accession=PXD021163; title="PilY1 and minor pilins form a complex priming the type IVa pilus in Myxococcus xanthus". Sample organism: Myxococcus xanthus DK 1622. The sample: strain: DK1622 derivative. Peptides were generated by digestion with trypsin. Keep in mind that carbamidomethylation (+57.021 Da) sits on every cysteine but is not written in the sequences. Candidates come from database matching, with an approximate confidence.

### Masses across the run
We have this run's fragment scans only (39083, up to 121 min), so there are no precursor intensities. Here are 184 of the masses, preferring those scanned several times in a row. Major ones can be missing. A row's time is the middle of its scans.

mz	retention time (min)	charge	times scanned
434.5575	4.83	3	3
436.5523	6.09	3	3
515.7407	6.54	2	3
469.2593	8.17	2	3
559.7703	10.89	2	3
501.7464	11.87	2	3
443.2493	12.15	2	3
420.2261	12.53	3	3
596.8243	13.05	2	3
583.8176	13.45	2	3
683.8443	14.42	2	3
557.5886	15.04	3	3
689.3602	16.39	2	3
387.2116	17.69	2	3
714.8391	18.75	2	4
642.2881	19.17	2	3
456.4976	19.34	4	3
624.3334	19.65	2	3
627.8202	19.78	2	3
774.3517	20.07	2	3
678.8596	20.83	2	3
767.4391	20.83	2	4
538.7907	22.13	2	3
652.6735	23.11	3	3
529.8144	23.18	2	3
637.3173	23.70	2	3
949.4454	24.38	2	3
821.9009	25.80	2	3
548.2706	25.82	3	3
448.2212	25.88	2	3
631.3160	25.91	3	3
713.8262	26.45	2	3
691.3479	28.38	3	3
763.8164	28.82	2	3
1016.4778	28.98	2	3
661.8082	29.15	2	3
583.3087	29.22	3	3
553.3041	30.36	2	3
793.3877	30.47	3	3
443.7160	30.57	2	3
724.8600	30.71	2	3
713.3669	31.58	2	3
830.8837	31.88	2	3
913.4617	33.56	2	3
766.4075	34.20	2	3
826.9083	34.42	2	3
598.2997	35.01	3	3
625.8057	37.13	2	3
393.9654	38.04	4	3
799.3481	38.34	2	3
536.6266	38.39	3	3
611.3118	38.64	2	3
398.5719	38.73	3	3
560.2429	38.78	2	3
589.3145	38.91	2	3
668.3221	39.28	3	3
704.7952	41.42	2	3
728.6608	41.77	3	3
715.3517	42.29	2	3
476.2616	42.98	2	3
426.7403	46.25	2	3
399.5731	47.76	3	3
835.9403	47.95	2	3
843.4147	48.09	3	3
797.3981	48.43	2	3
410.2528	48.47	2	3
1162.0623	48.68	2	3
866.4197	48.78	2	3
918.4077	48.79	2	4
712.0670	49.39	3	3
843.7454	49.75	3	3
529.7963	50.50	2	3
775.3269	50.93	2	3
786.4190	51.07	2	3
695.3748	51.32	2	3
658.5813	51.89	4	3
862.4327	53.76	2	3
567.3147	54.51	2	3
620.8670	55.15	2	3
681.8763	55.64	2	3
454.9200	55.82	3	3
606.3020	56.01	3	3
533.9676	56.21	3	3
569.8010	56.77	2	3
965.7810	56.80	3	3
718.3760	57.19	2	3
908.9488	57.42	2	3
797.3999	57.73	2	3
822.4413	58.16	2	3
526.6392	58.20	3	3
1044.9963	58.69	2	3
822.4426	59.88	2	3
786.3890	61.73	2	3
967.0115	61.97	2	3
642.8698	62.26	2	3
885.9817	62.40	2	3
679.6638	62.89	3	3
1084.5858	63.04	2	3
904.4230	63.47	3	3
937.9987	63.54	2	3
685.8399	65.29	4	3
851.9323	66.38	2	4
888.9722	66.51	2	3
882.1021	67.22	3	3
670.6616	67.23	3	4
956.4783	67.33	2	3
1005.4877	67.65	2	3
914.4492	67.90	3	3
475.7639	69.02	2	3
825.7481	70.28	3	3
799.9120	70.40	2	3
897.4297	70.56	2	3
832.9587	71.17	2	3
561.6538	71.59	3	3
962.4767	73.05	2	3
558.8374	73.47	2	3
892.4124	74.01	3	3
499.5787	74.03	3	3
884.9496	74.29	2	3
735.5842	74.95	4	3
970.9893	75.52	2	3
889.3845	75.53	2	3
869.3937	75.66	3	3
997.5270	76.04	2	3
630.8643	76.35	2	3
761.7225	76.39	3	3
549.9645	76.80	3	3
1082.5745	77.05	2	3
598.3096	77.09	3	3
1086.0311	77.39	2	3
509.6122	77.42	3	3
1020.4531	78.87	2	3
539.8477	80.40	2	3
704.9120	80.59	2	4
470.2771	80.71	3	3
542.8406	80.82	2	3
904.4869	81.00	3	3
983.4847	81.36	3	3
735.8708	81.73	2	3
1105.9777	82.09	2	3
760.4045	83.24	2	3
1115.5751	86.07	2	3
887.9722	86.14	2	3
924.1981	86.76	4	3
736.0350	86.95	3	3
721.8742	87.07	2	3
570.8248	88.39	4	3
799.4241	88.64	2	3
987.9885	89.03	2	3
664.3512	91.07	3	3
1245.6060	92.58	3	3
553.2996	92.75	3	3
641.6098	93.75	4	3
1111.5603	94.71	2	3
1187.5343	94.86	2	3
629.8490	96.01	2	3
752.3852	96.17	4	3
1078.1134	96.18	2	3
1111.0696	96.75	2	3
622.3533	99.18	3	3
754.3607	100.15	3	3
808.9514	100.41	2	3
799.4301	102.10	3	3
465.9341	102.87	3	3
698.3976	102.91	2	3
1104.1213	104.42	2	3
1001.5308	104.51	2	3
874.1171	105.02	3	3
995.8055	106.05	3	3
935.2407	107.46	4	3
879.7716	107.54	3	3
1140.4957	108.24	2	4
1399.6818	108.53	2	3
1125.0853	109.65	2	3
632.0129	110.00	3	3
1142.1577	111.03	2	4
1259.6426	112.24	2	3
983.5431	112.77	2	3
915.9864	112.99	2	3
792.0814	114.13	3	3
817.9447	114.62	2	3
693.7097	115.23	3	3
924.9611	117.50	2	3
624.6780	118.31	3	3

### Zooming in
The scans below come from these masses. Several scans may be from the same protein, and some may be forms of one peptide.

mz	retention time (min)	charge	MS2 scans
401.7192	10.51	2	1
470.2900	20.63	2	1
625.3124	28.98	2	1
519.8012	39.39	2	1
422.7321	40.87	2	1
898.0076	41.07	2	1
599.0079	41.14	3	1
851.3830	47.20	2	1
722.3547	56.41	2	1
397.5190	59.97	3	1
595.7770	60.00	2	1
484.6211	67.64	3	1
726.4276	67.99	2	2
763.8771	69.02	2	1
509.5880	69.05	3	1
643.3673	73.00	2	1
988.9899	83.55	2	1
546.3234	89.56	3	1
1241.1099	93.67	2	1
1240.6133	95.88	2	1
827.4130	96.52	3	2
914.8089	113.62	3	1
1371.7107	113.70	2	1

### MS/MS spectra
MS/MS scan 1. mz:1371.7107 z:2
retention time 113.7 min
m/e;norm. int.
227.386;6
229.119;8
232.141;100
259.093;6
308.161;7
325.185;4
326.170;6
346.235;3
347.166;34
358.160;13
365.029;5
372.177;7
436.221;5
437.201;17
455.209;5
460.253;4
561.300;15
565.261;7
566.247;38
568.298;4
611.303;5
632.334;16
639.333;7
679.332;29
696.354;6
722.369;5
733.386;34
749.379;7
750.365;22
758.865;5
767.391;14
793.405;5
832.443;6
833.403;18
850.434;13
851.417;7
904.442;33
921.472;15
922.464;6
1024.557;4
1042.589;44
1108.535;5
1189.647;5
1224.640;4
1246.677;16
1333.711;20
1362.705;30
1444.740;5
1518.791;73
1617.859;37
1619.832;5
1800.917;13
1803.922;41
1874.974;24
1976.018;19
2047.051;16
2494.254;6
Peak assignments: int VE at 229.119, y2 at 232.141, int EE at 259.093, b3-17 at 308.161, b3 at 325.185, int PVE at 326.170, y3 at 347.166, int VEE at 358.160, int EEL at 372.177, b4-18 at 436.221, b4-17 at 437.201, int PVEE at 455.209, y4 at 460.253, y5 at 561.300, b5-18 at 565.261, b5-17 at 566.247, int PVEEL at 568.298, y6 at 632.334, int PVEELA at 639.333, b6-17 at 679.332, b6 at 696.354, y7 at 733.386, b7-18 at 749.379, b7-17 at 750.365, b7 at 767.391, y8 at 832.443, b8-18 at 850.434, b8-17 at 851.417, b9-18 at 921.472, y10 at 1042.589, b10-17 at 1108.535, y11 at 1189.647, y12 at 1246.677, y13 at 1333.711, p-18^2 at 1362.705, y14-17 at 1444.740, y15 at 1518.791, y16 at 1617.859, y17 at 1803.922, y18 at 1874.974, y19 at 1976.018, y20 at 2047.051, b24-17 at 2494.254
Candidate: QPVEELATAWVGQSGFPLVTATLDGR
Reliability: firm
From: Aminopeptidase (MXAN_6822, Q1CXD4)

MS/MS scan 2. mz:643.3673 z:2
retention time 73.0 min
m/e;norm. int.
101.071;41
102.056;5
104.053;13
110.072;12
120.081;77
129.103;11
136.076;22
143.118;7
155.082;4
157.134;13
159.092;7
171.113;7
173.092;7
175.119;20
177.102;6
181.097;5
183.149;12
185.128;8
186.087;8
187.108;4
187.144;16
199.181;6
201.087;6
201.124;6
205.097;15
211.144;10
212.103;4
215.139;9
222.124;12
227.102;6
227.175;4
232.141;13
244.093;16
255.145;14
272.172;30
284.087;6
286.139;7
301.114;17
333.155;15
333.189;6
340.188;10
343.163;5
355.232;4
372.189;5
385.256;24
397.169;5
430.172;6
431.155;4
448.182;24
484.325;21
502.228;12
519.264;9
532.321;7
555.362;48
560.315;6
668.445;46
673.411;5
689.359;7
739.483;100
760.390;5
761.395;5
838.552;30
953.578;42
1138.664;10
Peak assignments: Imm-Q at 101.071, Imm-F at 120.081, int VA-28 at 143.118, int AL-28 at 157.134, int VA at 171.113, y1 at 175.119, a2 at 177.102, int LP-28 at 183.149, int AL at 185.128, int GQ at 186.087, b2 at 205.097, int LP at 211.144, int QD at 244.093, y2-17 at 255.145, y2 at 272.172, int DVA at 286.139, int GQD at 301.114, b3 at 333.155, int QDV at 343.163, int VALA at 355.232, y3 at 385.256, b4-18 at 430.172, b4-17 at 431.155, b4 at 448.182, y4 at 484.325, y10-18^2 at 532.321, y5 at 555.362, y6 at 668.445, y7 at 739.483, y8 at 838.552, y9 at 953.578, y11 at 1138.664
Candidate: FGQDVALAVLPR
Reliability: firm
From: Aminopeptidase (MXAN_6822, Q1CXD4)

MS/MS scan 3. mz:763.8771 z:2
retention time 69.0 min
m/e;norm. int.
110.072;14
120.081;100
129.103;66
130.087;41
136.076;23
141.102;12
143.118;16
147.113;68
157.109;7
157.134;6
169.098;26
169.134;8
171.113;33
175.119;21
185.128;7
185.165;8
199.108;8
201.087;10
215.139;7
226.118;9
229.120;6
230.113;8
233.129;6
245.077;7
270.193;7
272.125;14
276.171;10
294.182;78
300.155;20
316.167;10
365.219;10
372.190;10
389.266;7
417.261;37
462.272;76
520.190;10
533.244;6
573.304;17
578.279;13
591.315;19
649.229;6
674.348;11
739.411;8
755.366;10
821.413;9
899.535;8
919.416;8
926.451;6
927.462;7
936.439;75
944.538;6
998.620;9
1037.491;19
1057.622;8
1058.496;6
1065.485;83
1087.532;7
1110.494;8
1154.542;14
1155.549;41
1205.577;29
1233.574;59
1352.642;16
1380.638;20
Peak assignments: Imm-F at 120.081, y1-18 at 129.103, y1-17 at 130.087, int PA-28 at 141.102, y1 at 147.113, int PA at 169.098, int DE at 245.077, b2 at 270.193, y2-18 at 276.171, y2 at 294.182, int PAF at 316.167, y3 at 365.219, a3 at 389.266, b3 at 417.261, y4 at 462.272, int PCFD at 520.190, b8^2 at 533.244, y5-18 at 573.304, y5 at 591.315, int PCFDE at 649.229, b5 at 674.348, p-17^2 at 755.366, b6 at 821.413, b7-17 at 919.416, b7 at 936.439, a8 at 1037.491, b8 at 1065.485, y9 at 1110.494, a10 at 1205.577, b10 at 1233.574, y11-18 at 1352.642, b11 at 1380.638
Candidate: RLFPCFDEPAFK
Reliability: firm
From: Aminopeptidase (MXAN_6822, Q1CXD4)
Apparently also in the isolation window: TGAAAVIIGNEVLTAK (2+), giving b3 at 230.113, b5 at 372.190, y9 at 944.538, y10 at 1057.622

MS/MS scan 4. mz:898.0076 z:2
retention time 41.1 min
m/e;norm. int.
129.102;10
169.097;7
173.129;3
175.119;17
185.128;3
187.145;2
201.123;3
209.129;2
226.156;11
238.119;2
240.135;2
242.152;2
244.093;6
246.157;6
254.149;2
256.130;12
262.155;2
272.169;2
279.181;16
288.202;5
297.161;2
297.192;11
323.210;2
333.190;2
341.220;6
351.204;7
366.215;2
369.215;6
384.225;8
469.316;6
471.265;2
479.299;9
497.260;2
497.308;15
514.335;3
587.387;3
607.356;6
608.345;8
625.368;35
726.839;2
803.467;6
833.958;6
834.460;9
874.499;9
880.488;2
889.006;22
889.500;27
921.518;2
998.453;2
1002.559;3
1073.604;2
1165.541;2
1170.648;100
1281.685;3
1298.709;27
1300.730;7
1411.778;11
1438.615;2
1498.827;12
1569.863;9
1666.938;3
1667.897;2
Peak assignments: int PA at 169.097, int SI-28 at 173.129, y1 at 175.119, int SI at 201.123, b2-17 at 209.129, b2 at 226.156, int PAS-18 at 238.119, int IQ at 242.152, int PAS at 256.130, b3-18 at 279.181, y2 at 288.202, b3 at 297.192, b4-18 at 366.215, int PASI at 369.215, b4 at 384.225, y4-17 at 469.316, b5-18 at 479.299, b5 at 497.308, y5 at 587.387, b6-18 at 607.356, b6-17 at 608.345, b6 at 625.368, y7 at 803.467, y16^2 at 833.958, y16^2 iso1 at 834.460, y8 at 874.499, p-18^2 at 889.006, p-17^2 at 889.500, b9 at 921.518, y9 at 1002.559, y10 at 1073.604, y11 at 1170.648, y12-17 at 1281.685, y12 at 1298.709, y13 at 1411.778, y14 at 1498.827, y15 at 1569.863
Candidate: KPASIQPAQASETVVLR
Reliability: firm
From: Aminopeptidase (MXAN_6822, Q1CXD4)

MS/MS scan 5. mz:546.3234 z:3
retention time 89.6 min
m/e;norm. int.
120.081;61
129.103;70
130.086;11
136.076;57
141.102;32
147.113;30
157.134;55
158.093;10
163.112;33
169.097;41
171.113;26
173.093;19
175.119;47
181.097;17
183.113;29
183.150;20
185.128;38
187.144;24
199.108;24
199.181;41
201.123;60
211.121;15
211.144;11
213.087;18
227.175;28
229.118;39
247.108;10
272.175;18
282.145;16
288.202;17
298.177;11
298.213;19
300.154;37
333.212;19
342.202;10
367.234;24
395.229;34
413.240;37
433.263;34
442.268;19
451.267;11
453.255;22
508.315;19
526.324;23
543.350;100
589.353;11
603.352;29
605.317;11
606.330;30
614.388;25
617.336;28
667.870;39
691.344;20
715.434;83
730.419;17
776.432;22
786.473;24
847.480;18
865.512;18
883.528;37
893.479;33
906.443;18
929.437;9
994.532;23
Peak assignments: y1-18 at 129.103, y1-17 at 130.086, y1 at 147.113, a2 at 201.123, b2 at 229.118, y5^2 at 272.175, b3-18 at 282.145, int PLS at 298.177, int ALL at 298.213, b3 at 300.154, y3 at 333.212, int LLD at 342.202, b4-18 at 395.229, b4 at 413.240, y9-18^2 at 433.263, y9^2 at 442.268, b5-18 at 508.315, b5 at 526.324, y5 at 543.350, y6 at 614.388, y7 at 715.434, y8 at 786.473, y9-18 at 865.512, y9 at 883.528
Candidate: EVALLLDPATAPLSVK
Reliability: firm
From: Aminopeptidase (MXAN_6822, Q1CXD4)

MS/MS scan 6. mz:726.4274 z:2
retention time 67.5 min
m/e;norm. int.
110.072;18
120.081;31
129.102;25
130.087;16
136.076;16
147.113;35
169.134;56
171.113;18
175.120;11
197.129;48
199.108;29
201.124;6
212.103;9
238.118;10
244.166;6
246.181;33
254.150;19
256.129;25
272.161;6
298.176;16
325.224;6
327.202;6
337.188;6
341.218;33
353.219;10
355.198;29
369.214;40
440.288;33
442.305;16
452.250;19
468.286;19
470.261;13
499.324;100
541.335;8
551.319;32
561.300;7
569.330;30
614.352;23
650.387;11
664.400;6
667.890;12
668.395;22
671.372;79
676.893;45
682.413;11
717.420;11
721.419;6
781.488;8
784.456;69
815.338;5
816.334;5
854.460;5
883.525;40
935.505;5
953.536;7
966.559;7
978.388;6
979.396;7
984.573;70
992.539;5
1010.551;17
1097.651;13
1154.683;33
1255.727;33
Peak assignments: y1-18 at 129.102, y1-17 at 130.087, y1 at 147.113, a2 at 169.134, int GL at 171.113, b2 at 197.129, int PT at 199.108, int TV at 201.124, int PTG-18 at 238.118, y2 at 246.181, int GPV at 254.150, int PTG at 256.129, int TGL at 272.161, b3 at 298.176, a4 at 327.202, b4-18 at 337.188, int GPVV at 353.219, b4 at 355.198, int PTGL at 369.214, a5 at 440.288, y4 at 442.305, b5 at 468.286, int PTGLT at 470.261, y5 at 499.324, a6 at 541.335, b6-18 at 551.319, b6 at 569.330, y6 at 614.352, b7-18 at 650.387, y14-18^2 at 667.890, b7 at 668.395, y7 at 671.372, y14^2 at 676.893, p-18^2 at 717.420, b8 at 781.488, y8 at 784.456, y9 at 883.525, b10 at 953.536, y10-18 at 966.559, y10 at 984.573, b11-18 at 992.539, b11 at 1010.551, y11 at 1097.651, y12 at 1154.683, y13 at 1255.727
Candidate: VPTGLTVLGN[+0.9840]GPVVK
Reliability: firm
From: Aminopeptidase (MXAN_6822, Q1CXD4)

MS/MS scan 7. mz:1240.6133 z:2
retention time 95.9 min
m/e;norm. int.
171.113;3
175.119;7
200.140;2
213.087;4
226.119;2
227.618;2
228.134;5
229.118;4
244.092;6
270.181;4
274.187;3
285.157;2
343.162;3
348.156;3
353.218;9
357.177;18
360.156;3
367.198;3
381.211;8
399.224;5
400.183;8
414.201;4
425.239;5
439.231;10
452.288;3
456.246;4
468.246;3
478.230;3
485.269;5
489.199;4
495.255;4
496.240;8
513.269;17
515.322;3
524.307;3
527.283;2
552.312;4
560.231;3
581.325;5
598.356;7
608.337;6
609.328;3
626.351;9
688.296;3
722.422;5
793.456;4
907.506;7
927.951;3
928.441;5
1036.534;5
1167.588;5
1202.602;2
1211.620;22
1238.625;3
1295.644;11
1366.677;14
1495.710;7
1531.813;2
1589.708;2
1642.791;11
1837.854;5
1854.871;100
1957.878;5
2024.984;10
Peak assignments: int GI at 171.113, y1 at 175.119, int QV-28 at 200.140, int PD at 213.087, int QV at 228.134, b2 at 229.118, int DQ at 244.092, int VGI at 270.181, int QVG at 285.157, int DQV at 343.162, int FEA at 348.156, b3 at 357.177, int PDF at 360.156, int DQVG at 400.183, y3 at 439.231, b4 at 456.246, a5 at 485.269, int PDFE at 489.199, b5-18 at 495.255, b5-17 at 496.240, b5 at 513.269, y4 at 552.312, a6 at 598.356, b6-18 at 608.337, b6-17 at 609.328, b6 at 626.351, y6 at 722.422, y7 at 793.456, y8 at 907.506, y17^2 at 927.951, y9 at 1036.534, y10 at 1167.588, y11 at 1238.625, y12 at 1295.644, y13 at 1366.677, y14 at 1495.710, y15 at 1642.791, y17-17 at 1837.854, y17 at 1854.871, y19 at 2024.984
Candidate: LDQVGIPDFEAGAMENAGLITYR
Reliability: firm
From: Aminopeptidase (MXAN_6822, Q1CXD4)

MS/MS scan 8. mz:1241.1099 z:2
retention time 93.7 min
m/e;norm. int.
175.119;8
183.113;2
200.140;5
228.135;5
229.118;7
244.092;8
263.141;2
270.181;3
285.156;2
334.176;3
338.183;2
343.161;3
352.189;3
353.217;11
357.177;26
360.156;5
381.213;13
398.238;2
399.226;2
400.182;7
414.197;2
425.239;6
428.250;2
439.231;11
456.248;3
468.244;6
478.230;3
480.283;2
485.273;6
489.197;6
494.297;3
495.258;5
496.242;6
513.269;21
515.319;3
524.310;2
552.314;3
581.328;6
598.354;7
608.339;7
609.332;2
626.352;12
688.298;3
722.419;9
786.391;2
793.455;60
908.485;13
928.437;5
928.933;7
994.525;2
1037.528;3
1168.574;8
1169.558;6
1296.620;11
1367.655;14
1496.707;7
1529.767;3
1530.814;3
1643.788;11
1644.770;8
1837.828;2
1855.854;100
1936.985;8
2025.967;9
Against scan 7, this peptide measures about 0.99 Da heavier. The peaks in common include scan 7's b4, b5, b6, y1, y3, y4, y6 and y7. Moved by the same mass: that scan's y8 to 908.485, y9 to 1037.528, y10 to 1168.574, y12 to 1296.620, y13 to 1367.655.
Peak assignments: y1 at 175.119, int QV-28 at 200.140, int QV at 228.135, b2 at 229.118, int DQ at 244.092, int VGI at 270.181, int QVG at 285.156, y2 at 338.183, int DQV at 343.161, b3 at 357.177, int PDF at 360.156, int QVGI at 398.238, int DQVG at 400.182, a4 at 428.250, y3 at 439.231, b4 at 456.248, a5 at 485.273, int PDFE at 489.197, b5-18 at 495.258, b5-17 at 496.242, b5 at 513.269, y4 at 552.314, a6 at 598.354, b6-18 at 608.339, b6-17 at 609.332, b6 at 626.352, y6 at 722.419, y7 at 793.455, y8 at 908.485, y17^2 at 928.437, y17^2 iso1 at 928.933, y9 at 1037.528, y10 at 1168.574, y12 at 1296.620, y13 at 1367.655, y14 at 1496.707, y15 at 1643.788, y17-18 at 1837.828, y17 at 1855.854, y19 at 2025.967
Candidate: LDQVGIPDFEAGAMEN[+0.9840]AGLITYR
Reliability: good
From: Aminopeptidase (MXAN_6822, Q1CXD4)

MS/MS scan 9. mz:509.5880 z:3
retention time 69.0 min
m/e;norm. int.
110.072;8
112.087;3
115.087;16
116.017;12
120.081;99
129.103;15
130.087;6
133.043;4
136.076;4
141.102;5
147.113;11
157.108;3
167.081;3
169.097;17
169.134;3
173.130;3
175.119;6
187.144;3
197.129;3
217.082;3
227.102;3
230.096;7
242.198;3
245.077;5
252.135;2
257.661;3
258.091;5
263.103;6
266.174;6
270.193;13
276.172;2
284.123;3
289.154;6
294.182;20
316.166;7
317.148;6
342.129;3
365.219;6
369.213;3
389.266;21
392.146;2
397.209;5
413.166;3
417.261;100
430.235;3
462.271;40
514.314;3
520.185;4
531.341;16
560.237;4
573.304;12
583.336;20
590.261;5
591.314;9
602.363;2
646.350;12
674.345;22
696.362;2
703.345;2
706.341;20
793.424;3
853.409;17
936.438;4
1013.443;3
Same neutral mass as scan 3, in a different charge state and at about the same time. Recurring here: that scan's b3, b5, b7, y1, y2, y3, y4 and y5.
Peak assignments: Imm-R-17 at 112.087, Imm-F at 120.081, y1-18 at 129.103, y1-17 at 130.087, Imm-C(cam) at 133.043, int PA-28 at 141.102, y1 at 147.113, int PA at 169.097, int DE-28 at 217.082, int EP at 227.102, int PC-28 at 230.096, a2 at 242.198, int DE at 245.077, b4^2 at 257.661, int PC at 258.091, int FD at 263.103, b2 at 270.193, y2-18 at 276.172, y2 at 294.182, int PAF at 316.166, int DEP at 342.129, y3 at 365.219, a3 at 389.266, int FDE at 392.146, int DEPA at 413.166, b3 at 417.261, y4 at 462.271, b4 at 514.314, int PCFD at 520.185, y5-18 at 573.304, y5 at 591.314, a5 at 646.350, b5 at 674.345, y6 at 706.341, y7 at 853.409, b7 at 936.438, y8 at 1013.443
Candidate: RLFPCFDEPAFK
Reliability: firm
From: Aminopeptidase (MXAN_6822, Q1CXD4)

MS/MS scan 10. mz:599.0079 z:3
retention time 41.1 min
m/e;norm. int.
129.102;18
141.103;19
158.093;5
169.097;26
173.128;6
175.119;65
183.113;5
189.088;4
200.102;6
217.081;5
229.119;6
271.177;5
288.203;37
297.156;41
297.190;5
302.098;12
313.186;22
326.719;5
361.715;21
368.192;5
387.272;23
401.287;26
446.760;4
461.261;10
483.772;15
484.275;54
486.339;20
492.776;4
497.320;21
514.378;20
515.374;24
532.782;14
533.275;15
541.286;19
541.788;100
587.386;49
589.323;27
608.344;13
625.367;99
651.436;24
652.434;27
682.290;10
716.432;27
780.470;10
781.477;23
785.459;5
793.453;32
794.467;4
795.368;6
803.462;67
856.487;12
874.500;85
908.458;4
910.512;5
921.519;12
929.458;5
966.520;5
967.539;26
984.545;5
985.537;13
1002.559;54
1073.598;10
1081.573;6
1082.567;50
The same neutral mass as scan 4, at another charge and at about the same time. The peaks in common include that scan's b9, y1, y2, y5, y7, y8, y9 and y10.
Peak assignments: int PA-28 at 141.103, y1-17 at 158.093, int PA at 169.097, y1 at 175.119, int SE-28 at 189.088, int AQ at 200.102, int SE at 217.081, y2-17 at 271.177, y2 at 288.203, int QPA at 297.156, b3 at 297.190, b6^2 at 313.186, b7^2 at 361.715, int PAQA at 368.192, y3 at 387.272, b9^2 at 461.261, y4 at 486.339, y9-18^2 at 492.776, y5 at 587.386, b6-17 at 608.344, b6 at 625.367, y6 at 716.432, y7-18 at 785.459, b8 at 793.453, y7 at 803.462, y8-18 at 856.487, y8 at 874.500, b9 at 921.519, y9-18 at 984.545, y9-17 at 985.537, y9 at 1002.559, y10 at 1073.598
Candidate: KPASIQPAQASETVVLR
Reliability: firm
From: Aminopeptidase (MXAN_6822, Q1CXD4)

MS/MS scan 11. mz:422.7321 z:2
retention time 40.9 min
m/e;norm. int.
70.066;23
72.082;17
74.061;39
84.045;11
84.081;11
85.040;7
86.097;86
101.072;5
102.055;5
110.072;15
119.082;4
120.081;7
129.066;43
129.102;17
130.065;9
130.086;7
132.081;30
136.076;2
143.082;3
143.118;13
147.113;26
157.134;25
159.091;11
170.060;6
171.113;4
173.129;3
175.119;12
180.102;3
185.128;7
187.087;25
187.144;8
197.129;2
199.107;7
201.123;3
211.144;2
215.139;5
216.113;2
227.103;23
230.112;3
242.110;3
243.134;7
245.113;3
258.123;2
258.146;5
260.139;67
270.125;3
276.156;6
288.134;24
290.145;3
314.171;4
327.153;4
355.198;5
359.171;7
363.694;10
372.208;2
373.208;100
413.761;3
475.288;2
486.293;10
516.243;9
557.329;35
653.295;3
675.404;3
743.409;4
Peak assignments: Imm-P at 70.066, a1 at 74.061, Imm-E-18 at 84.045, Imm-K-17 at 84.081, Imm-L/I at 86.097, Imm-E at 102.055, y1-18 at 129.102, y1-17 at 130.086, y1 at 147.113, int AL-28 at 157.134, Imm-W at 159.091, int AL at 185.128, int PE-28 at 199.107, int LP at 211.144, int PE at 227.103, int WA at 258.123, y2-18 at 258.146, a2 at 260.139, b2-18 at 270.125, y2 at 276.156, b2 at 288.134, y3-18 at 355.198, b3 at 359.171, y6-17^2 at 363.694, y6^2 at 372.208, y3 at 373.208, y4 at 486.293, y5 at 557.329, y6 at 743.409
Candidate: TWALPEK
Reliability: firm
From: Aminopeptidase (MXAN_6822, Q1CXD4)

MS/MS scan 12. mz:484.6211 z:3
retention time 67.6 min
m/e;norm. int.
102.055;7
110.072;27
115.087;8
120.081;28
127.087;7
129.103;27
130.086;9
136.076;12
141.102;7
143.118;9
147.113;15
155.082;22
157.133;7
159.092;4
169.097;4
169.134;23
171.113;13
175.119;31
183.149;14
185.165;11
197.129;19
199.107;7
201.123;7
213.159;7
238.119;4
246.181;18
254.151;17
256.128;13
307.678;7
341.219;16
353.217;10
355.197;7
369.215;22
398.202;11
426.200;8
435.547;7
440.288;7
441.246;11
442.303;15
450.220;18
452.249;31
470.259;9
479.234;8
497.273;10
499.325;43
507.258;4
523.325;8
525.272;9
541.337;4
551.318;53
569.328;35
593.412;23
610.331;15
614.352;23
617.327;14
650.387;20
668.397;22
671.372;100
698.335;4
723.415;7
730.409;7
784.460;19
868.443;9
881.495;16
The same neutral mass as scan 6, at another charge and at about the same time. The peaks in common include that scan's b7, y1, y2, y4, y5, y6, y7 and y8.
Peak assignments: int GP-28 at 127.087, y1-18 at 129.103, y1-17 at 130.086, int GL-28 at 143.118, y1 at 147.113, int GP at 155.082, a2 at 169.134, int GL at 171.113, int VL-28 at 185.165, b2 at 197.129, int PT at 199.107, int TV at 201.123, int VL at 213.159, int PTG-18 at 238.119, y2 at 246.181, int GPV at 254.151, int PTG at 256.128, y6^2 at 307.678, int GPVV at 353.217, b4 at 355.197, int PTGL at 369.215, y4 at 442.303, int PTGLT at 470.259, y5 at 499.325, a6 at 541.337, b6-18 at 551.318, b6 at 569.328, y6 at 614.352, b7-18 at 650.387, b7 at 668.397, y7 at 671.372, y8 at 784.460
Candidate: VPTGLTVLGN[+0.9840]GPVVK
Reliability: firm
From: Aminopeptidase (MXAN_6822, Q1CXD4)

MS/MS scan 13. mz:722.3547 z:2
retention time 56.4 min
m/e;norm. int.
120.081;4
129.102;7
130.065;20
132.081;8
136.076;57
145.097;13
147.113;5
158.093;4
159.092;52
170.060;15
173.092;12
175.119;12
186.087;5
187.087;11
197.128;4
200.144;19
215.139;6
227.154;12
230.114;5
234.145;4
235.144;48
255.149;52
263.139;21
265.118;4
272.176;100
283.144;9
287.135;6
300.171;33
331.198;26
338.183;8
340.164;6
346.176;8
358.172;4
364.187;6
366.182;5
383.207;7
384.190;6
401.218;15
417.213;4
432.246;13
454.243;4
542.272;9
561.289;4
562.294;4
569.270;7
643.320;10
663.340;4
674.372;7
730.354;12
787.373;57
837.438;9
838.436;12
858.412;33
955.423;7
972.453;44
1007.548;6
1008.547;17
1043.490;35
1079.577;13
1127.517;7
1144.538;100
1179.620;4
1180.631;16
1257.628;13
Peak assignments: Imm-F at 120.081, Imm-Y at 136.076, int TA-28 at 145.097, y1-17 at 158.093, Imm-W at 159.092, int TA at 173.092, y1 at 175.119, int AN at 186.087, int LT-18 at 197.128, int LT at 215.139, a2 at 272.176, int TAN at 287.135, b2 at 300.171, y2 at 338.183, int TANA at 358.172, b3-18 at 383.207, b3 at 401.218, b4-18 at 454.243, y4 at 542.272, b5-17 at 569.270, y5 at 643.320, y6 at 730.354, y7 at 787.373, y8 at 858.412, y9-17 at 955.423, y9 at 972.453, y10 at 1043.490, y11-17 at 1127.517, y11 at 1144.538, y12 at 1257.628
Candidate: WLTANAGSTGFYR
Reliability: firm
From: Aminopeptidase (MXAN_6822, Q1CXD4)
Apparently also in the isolation window: VYTAGLYLETPSK (2+), giving y1 at 147.113, y2 at 234.145, b2 at 263.139, y3 at 331.198, b3 at 364.187, y4 at 432.246, y5 at 561.289, y6 at 674.372, y7 at 837.438, y9 at 1007.548, y11 at 1179.620

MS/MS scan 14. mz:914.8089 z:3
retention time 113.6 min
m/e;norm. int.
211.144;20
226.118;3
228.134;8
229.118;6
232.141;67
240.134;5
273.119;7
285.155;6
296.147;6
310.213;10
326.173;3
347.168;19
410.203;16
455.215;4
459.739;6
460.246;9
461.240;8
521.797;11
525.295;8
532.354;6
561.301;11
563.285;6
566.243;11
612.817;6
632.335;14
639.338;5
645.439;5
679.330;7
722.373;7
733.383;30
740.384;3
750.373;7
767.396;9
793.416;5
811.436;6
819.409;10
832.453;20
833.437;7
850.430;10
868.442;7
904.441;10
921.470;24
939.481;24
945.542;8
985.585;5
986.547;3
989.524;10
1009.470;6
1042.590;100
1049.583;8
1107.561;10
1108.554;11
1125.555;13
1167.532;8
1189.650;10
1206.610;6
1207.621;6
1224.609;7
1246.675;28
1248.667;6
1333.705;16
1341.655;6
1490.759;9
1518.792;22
Same neutral mass as scan 1, at another charge and at about the same time. Shared peaks include that scan's y6, y7, y8, y10, y11, y12, y13 and y15.
Peak assignments: int PL at 211.144, b2 at 226.118, int VE at 229.118, y2 at 232.141, int GQS at 273.119, int VGQ at 285.155, int PLV at 310.213, int PVE at 326.173, y3 at 347.168, int PVEE at 455.215, y4 at 460.246, y10^2 at 521.797, y5 at 561.301, b5-17 at 566.243, y6 at 632.335, int PVEELA at 639.338, b6-17 at 679.330, y14-18^2 at 722.373, y7 at 733.383, b7-17 at 750.373, b7 at 767.396, y8 at 832.453, b8-18 at 850.430, b8 at 868.442, b9-18 at 921.470, b9 at 939.481, y9 at 945.542, y10 at 1042.590, b10-18 at 1107.561, b10 at 1125.555, y11 at 1189.650, b11-18 at 1206.610, b11-18 iso1 at 1207.621, b11 at 1224.609, y12 at 1246.675, y13 at 1333.705, y15 at 1518.792
Candidate: QPVEELATAWVGQSGFPLVTATLDGR
Reliability: firm
From: Aminopeptidase (MXAN_6822, Q1CXD4)

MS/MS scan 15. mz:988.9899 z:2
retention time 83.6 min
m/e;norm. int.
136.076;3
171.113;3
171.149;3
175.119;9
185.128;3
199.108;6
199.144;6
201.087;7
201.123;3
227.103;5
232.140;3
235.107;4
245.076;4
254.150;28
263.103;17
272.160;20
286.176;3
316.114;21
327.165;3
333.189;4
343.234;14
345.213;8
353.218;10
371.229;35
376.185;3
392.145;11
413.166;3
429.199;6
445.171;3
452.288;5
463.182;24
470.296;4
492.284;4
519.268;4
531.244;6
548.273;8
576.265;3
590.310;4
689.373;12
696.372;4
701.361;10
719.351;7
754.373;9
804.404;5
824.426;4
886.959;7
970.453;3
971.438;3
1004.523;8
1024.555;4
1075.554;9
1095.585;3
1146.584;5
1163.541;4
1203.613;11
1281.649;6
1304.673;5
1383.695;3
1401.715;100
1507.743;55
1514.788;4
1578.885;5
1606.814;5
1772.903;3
Peak assignments: int VA at 171.113, y1 at 175.119, int AL at 185.128, int PT at 199.108, int EA at 201.087, int SL at 201.123, y2 at 232.140, a2 at 235.107, int DE at 245.076, b2 at 263.103, int DEA at 316.114, int PTGA at 327.165, y3 at 333.189, b3 at 392.145, int DEAL at 429.199, b4-18 at 445.171, b4 at 463.182, y4 at 519.268, a5 at 548.273, b5 at 576.265, y5 at 590.310, y6 at 689.373, y14^2 at 701.361, y7 at 804.404, y9 at 1004.523, y10 at 1075.554, y11 at 1146.584, y12 at 1203.613, y13 at 1304.673, y14-18 at 1383.695, y14 at 1401.715, y15 at 1514.788
Candidate: FDEALPTGAASLDVAWTGR
Reliability: firm
From: Aminopeptidase (MXAN_6822, Q1CXD4)
Apparently also in the isolation window: ATVVVPEGEASIQGFFPTK (2+), giving b3 at 272.160, y3 at 345.213, b4 at 371.229, b5 at 470.296, y4 at 492.284, y6 at 696.372, y7 at 824.426, y10 at 1095.585, y12 at 1281.649, y14 at 1507.743, y15 at 1606.814

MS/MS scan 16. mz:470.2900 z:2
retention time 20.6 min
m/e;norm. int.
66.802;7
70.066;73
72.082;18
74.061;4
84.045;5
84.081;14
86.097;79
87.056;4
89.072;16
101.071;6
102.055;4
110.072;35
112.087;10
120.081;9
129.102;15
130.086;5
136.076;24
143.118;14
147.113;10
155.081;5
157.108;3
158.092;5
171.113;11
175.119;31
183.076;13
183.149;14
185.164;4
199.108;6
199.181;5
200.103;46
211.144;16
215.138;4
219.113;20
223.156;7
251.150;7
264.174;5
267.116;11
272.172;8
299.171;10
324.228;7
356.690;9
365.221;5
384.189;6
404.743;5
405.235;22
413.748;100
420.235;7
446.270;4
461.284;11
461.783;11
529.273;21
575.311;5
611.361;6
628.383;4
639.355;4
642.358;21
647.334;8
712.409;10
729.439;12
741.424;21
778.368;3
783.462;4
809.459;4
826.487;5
Peak assignments: Imm-P at 70.066, Imm-T at 74.061, Imm-L/I at 86.097, Imm-R-17 at 112.087, y1-18 at 157.108, y1-17 at 158.092, int PT-28 at 171.113, y1 at 175.119, a2 at 183.149, int PT at 199.108, b2 at 211.144, y2 at 272.172, y6^2 at 365.221, y7-18^2 at 404.743, y7-17^2 at 405.235, y7^2 at 413.748, p-18^2 at 461.284, p-18^2 iso1 at 461.783, y5-17 at 611.361, y5 at 628.383, y6-17 at 712.409, y6 at 729.439, y7-17 at 809.459, y7 at 826.487
Candidate: LPTSIRPR
Reliability: firm
From: Aminopeptidase (MXAN_6822, Q1CXD4)

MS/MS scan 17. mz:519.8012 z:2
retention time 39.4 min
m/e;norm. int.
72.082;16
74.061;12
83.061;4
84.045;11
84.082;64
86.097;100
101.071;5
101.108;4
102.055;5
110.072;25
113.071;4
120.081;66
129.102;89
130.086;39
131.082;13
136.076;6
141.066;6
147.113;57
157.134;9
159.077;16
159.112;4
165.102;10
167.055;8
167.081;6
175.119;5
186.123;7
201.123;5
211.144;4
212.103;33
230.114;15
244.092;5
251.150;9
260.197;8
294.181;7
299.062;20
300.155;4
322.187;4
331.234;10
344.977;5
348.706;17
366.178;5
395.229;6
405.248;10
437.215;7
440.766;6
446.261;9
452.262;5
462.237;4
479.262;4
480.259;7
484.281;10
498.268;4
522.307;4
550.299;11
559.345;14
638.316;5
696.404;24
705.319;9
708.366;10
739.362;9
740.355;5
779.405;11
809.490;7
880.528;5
Peak assignments: Imm-K-17 at 84.082, Imm-L/I at 86.097, Imm-K at 101.108, Imm-H at 110.072, y1-18 at 129.102, y1-17 at 130.086, a2 at 131.082, b2-18 at 141.066, y1 at 147.113, b2 at 159.077, b3-18 at 212.103, b3 at 230.114, int LH at 251.150, y2 at 260.197, int LDA at 300.155, int ALH at 322.187, y3 at 331.234, y6^2 at 348.706, int HLD at 366.178, y7^2 at 405.248, int HLDA at 437.215, y8^2 at 440.766, y4 at 446.261, a5 at 452.262, int LHLD at 479.262, b5 at 480.259, y9^2 at 484.281, y5 at 559.345, y6 at 696.404, b7 at 708.366, b8 at 779.405, y7 at 809.490, y8 at 880.528
Candidate: ASALHLDALK
Reliability: firm
From: Aminopeptidase (MXAN_6822, Q1CXD4)

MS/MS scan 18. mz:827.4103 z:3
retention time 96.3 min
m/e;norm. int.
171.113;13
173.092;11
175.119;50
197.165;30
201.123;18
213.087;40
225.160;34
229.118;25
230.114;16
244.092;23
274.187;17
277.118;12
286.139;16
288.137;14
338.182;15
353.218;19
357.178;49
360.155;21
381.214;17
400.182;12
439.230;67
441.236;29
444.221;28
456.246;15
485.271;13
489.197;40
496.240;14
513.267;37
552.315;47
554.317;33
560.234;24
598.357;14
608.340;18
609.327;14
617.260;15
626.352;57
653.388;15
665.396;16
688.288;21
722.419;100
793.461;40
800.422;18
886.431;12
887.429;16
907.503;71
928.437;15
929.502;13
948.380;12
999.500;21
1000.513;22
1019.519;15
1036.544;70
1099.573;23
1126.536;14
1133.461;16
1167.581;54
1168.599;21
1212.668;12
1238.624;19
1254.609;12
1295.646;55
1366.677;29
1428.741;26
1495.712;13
Same neutral mass as scan 7, at another charge and at about the same time. Shared peaks include that scan's y7, y8, y9, y10, y11, y12, y13 and y14.
Peak assignments: int GI at 171.113, y1 at 175.119, a2 at 201.123, int PD at 213.087, b2 at 229.118, int DQ at 244.092, int FE at 277.118, y2 at 338.182, b3 at 357.178, int PDF at 360.155, int DQVG at 400.182, y3 at 439.230, b4 at 456.246, a5 at 485.271, int PDFE at 489.197, b5-17 at 496.240, b5 at 513.267, y4 at 552.315, int PDFEA at 560.234, a6 at 598.357, b6-18 at 608.340, b6-17 at 609.327, int PDFEAG at 617.260, b6 at 626.352, y5 at 665.396, y6 at 722.419, y7 at 793.461, y8 at 907.503, y9-17 at 1019.519, y9 at 1036.544, y10 at 1167.581, y11 at 1238.624, y12 at 1295.646, y13 at 1366.677, y14 at 1495.712
Candidate: LDQVGIPDFEAGAMENAGLITYR
Reliability: firm
From: Aminopeptidase (MXAN_6822, Q1CXD4)

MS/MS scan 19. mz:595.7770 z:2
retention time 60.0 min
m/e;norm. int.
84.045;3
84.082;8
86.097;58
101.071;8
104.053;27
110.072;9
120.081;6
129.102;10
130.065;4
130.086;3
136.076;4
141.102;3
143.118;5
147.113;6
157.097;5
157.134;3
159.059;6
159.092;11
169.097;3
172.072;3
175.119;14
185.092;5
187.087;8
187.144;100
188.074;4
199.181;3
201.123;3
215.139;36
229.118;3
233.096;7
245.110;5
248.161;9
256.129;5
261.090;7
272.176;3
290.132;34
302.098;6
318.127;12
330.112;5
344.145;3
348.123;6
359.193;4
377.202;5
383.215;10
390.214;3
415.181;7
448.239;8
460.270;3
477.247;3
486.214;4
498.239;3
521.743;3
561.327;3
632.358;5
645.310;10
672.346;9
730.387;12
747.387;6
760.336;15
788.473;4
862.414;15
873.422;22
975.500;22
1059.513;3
Peak assignments: Imm-L/I at 86.097, Imm-M at 104.053, Imm-H at 110.072, Imm-F at 120.081, Imm-W at 159.092, y1 at 175.119, a2 at 290.132, b2 at 318.127, y3 at 383.215, y4 at 498.239, y8-17^2 at 521.743, y5 at 645.310, y6 at 760.336, y7 at 873.422
Candidate: MWLDFDAHR
Reliability: firm
From: Aminopeptidase (MXAN_6822, Q1CXD4)
Apparently also in the isolation window: TLIDDALAETK (2+), giving y1 at 147.113, b2 at 215.139, y2 at 248.161, y3 at 377.202, y4 at 448.239, y5 at 561.327, y6 at 632.358, y7 at 747.387, y8 at 862.414, y9 at 975.500

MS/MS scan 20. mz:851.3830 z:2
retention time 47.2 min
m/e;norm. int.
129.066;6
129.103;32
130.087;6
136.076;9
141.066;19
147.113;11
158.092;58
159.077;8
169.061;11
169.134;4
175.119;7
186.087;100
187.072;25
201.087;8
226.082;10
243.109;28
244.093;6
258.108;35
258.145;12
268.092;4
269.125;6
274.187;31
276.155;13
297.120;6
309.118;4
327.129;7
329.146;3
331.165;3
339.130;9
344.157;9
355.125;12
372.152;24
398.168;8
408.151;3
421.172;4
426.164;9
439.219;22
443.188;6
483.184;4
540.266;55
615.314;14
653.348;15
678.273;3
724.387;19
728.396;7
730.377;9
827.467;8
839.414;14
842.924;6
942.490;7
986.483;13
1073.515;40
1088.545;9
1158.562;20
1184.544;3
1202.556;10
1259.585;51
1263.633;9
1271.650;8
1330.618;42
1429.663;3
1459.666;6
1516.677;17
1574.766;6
Peak assignments: int AG at 129.066, y1-18 at 129.103, y1-17 at 130.087, Imm-Y at 136.076, y1 at 147.113, a2 at 158.092, int GE-28 at 159.077, b2-17 at 169.061, b2 at 186.087, int GE at 187.072, int EA at 201.087, b3-17 at 226.082, b3 at 243.109, int AGE at 258.108, y2-18 at 258.145, y2 at 276.155, int AGEA at 329.146, a4 at 344.157, b4-17 at 355.125, b4 at 372.152, int GESF at 421.172, b5-17 at 426.164, y3 at 439.219, b5 at 443.188, b6-17 at 483.184, y4 at 540.266, y5 at 653.348, y6 at 724.387, y7 at 839.414, y8 at 986.483, y9 at 1073.515, y10-18 at 1184.544, y10 at 1202.556, y11 at 1259.585, y12 at 1330.618, y13 at 1459.666, y14 at 1516.677
Candidate: NAGEAGESFDAITYEK
Reliability: firm
From: Aminopeptidase (MXAN_6822, Q1CXD4)

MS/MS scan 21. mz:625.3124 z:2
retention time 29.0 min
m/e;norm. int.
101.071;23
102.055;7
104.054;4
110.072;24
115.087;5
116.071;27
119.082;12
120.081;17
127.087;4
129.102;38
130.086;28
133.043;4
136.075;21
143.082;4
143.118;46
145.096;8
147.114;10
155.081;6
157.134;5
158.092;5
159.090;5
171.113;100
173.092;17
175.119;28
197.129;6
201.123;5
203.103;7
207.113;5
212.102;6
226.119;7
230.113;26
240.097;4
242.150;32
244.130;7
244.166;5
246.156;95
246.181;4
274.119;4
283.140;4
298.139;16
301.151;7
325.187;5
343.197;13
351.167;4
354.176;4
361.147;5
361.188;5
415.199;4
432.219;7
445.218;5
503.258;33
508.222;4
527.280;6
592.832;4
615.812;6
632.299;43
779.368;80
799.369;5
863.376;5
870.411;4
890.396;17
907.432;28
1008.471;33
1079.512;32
Peak assignments: Imm-Q at 101.071, Imm-E at 102.055, int AA-28 at 115.087, Imm-F at 120.081, int AA at 143.082, a2 at 143.118, int AT-28 at 145.096, int AT-18 at 155.081, y1-17 at 158.092, b2 at 171.113, int AT at 173.092, y1 at 175.119, int TQ-18 at 212.102, int AAT-18 at 226.119, int TQ at 230.113, b3 at 242.150, int AAT at 244.130, y2 at 246.156, int ATQ-18 at 283.140, int ATQ at 301.151, b4-18 at 325.187, b4 at 343.197, y4 at 432.219, y5 at 503.258, y6 at 632.299, y7 at 779.368, y8-17 at 890.396, y8 at 907.432, y9 at 1008.471, y10 at 1079.512
Candidate: VAATQFEAADAR
Reliability: firm
From: Aminopeptidase (MXAN_6822, Q1CXD4)

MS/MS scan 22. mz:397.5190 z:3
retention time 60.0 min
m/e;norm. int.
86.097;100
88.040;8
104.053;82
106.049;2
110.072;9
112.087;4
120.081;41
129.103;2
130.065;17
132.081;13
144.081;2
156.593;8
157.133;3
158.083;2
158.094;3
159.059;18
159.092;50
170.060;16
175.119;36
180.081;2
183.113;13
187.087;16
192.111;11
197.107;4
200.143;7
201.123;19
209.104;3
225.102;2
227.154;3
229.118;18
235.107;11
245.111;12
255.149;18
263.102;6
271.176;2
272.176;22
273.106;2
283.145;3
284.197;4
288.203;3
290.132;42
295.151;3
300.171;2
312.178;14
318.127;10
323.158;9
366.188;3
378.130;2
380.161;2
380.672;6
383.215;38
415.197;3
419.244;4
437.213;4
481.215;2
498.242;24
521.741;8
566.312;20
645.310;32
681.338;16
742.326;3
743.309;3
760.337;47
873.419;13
The same neutral mass as scan 19, in a different charge state and at about the same time. Recurring here: that scan's b2, y1, y3, y4, y5, y6 and y7.
Peak assignments: Imm-L/I at 86.097, Imm-D at 88.040, Imm-M at 104.053, Imm-H at 110.072, Imm-R-17 at 112.087, Imm-F at 120.081, y2^2 at 156.593, y1-17 at 158.094, Imm-W at 159.092, y1 at 175.119, y3^2 at 192.111, int LD-28 at 201.123, int AH at 209.104, int LD at 229.118, int DF-28 at 235.107, int DF at 263.102, int WL-28 at 272.176, a2 at 290.132, y2-17 at 295.151, int WL at 300.171, y2 at 312.178, b2 at 318.127, y5^2 at 323.158, y3-17 at 366.188, int DFD at 378.130, y6^2 at 380.672, y3 at 383.215, int WLD at 415.197, y7^2 at 437.213, y4-17 at 481.215, y4 at 498.242, y8-17^2 at 521.741, y5 at 645.310, y6-18 at 742.326, y6-17 at 743.309, y6 at 760.337, y7 at 873.419
Candidate: MWLDFDAHR
Reliability: firm
From: Aminopeptidase (MXAN_6822, Q1CXD4)

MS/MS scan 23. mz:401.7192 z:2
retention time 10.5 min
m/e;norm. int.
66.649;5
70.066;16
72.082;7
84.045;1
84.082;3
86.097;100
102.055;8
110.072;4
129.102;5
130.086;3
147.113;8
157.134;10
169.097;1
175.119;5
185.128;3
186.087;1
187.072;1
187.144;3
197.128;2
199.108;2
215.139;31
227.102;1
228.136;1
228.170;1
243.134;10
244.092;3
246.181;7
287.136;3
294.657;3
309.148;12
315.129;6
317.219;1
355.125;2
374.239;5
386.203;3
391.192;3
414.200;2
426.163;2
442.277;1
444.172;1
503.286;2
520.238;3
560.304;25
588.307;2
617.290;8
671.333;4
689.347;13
Peak assignments: Imm-V at 72.082, Imm-E-18 at 84.045, Imm-K-17 at 84.082, Imm-L/I at 86.097, Imm-E at 102.055, y1-18 at 129.102, y1-17 at 130.086, y1 at 147.113, int EG at 187.072, a2 at 215.139, int GAV at 228.136, y2-18 at 228.170, b2 at 243.134, int GEG at 244.092, y2 at 246.181, int GEGA at 315.129, y3 at 317.219, y4 at 374.239, y5 at 503.286, y6 at 560.304, y7-18 at 671.333, y7 at 689.347
Candidate: LEGEGAVK
Reliability: firm
From: Aminopeptidase (MXAN_6822, Q1CXD4)

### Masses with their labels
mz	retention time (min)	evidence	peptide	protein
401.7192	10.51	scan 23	LEGEGAVK	Aminopeptidase (Q1CXD4)
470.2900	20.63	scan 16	LPTSIRPR	Aminopeptidase (Q1CXD4)
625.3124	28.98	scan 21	VAATQFEAADAR	Aminopeptidase (Q1CXD4)
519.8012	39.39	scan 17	ASALHLDALK	Aminopeptidase (Q1CXD4)
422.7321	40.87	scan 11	TWALPEK	Aminopeptidase (Q1CXD4)
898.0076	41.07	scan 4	KPASIQPAQASETVVLR	Aminopeptidase (Q1CXD4)
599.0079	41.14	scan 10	KPASIQPAQASETVVLR	Aminopeptidase (Q1CXD4)
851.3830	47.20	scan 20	NAGEAGESFDAITYEK	Aminopeptidase (Q1CXD4)
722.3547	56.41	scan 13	WLTANAGSTGFYR	Aminopeptidase (Q1CXD4)
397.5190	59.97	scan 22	MWLDFDAHR	Aminopeptidase (Q1CXD4)
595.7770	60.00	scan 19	MWLDFDAHR	Aminopeptidase (Q1CXD4)
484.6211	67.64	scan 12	VPTGLTVLGN[+0.9840]GPVVK	Aminopeptidase (Q1CXD4)
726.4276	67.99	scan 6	VPTGLTVLGN[+0.9840]GPVVK	Aminopeptidase (Q1CXD4)
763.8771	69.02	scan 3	RLFPCFDEPAFK	Aminopeptidase (Q1CXD4)
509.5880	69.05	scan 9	RLFPCFDEPAFK	Aminopeptidase (Q1CXD4)
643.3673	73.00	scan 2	FGQDVALAVLPR	Aminopeptidase (Q1CXD4)
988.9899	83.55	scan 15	FDEALPTGAASLDVAWTGR	Aminopeptidase (Q1CXD4)
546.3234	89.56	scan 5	EVALLLDPATAPLSVK	Aminopeptidase (Q1CXD4)
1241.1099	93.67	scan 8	LDQVGIPDFEAGAMEN[+0.9840]AGLITYR	Aminopeptidase (Q1CXD4)
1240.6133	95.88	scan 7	LDQVGIPDFEAGAMENAGLITYR	Aminopeptidase (Q1CXD4)
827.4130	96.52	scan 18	LDQVGIPDFEAGAMENAGLITYR	Aminopeptidase (Q1CXD4)
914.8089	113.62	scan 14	QPVEELATAWVGQSGFPLVTATLDGR	Aminopeptidase (Q1CXD4)
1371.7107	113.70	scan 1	QPVEELATAWVGQSGFPLVTATLDGR	Aminopeptidase (Q1CXD4)

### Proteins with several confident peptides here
- Scans 1, 2, 3, 4, 5, 6, 7, 8, 9, 10, 11, 12, 13, 14, 15, 16, 17, 18, 19, 20, 21, 22 and 23: 16 peptides of Aminopeptidase (MXAN_6822, Q1CXD4). These scans cover residues 12-19, 73-108, 122-145, 154-168, 213-219, 225-236, 250-288, 340-358, 369-384, 432-457 and 508-528 of its 850 residues.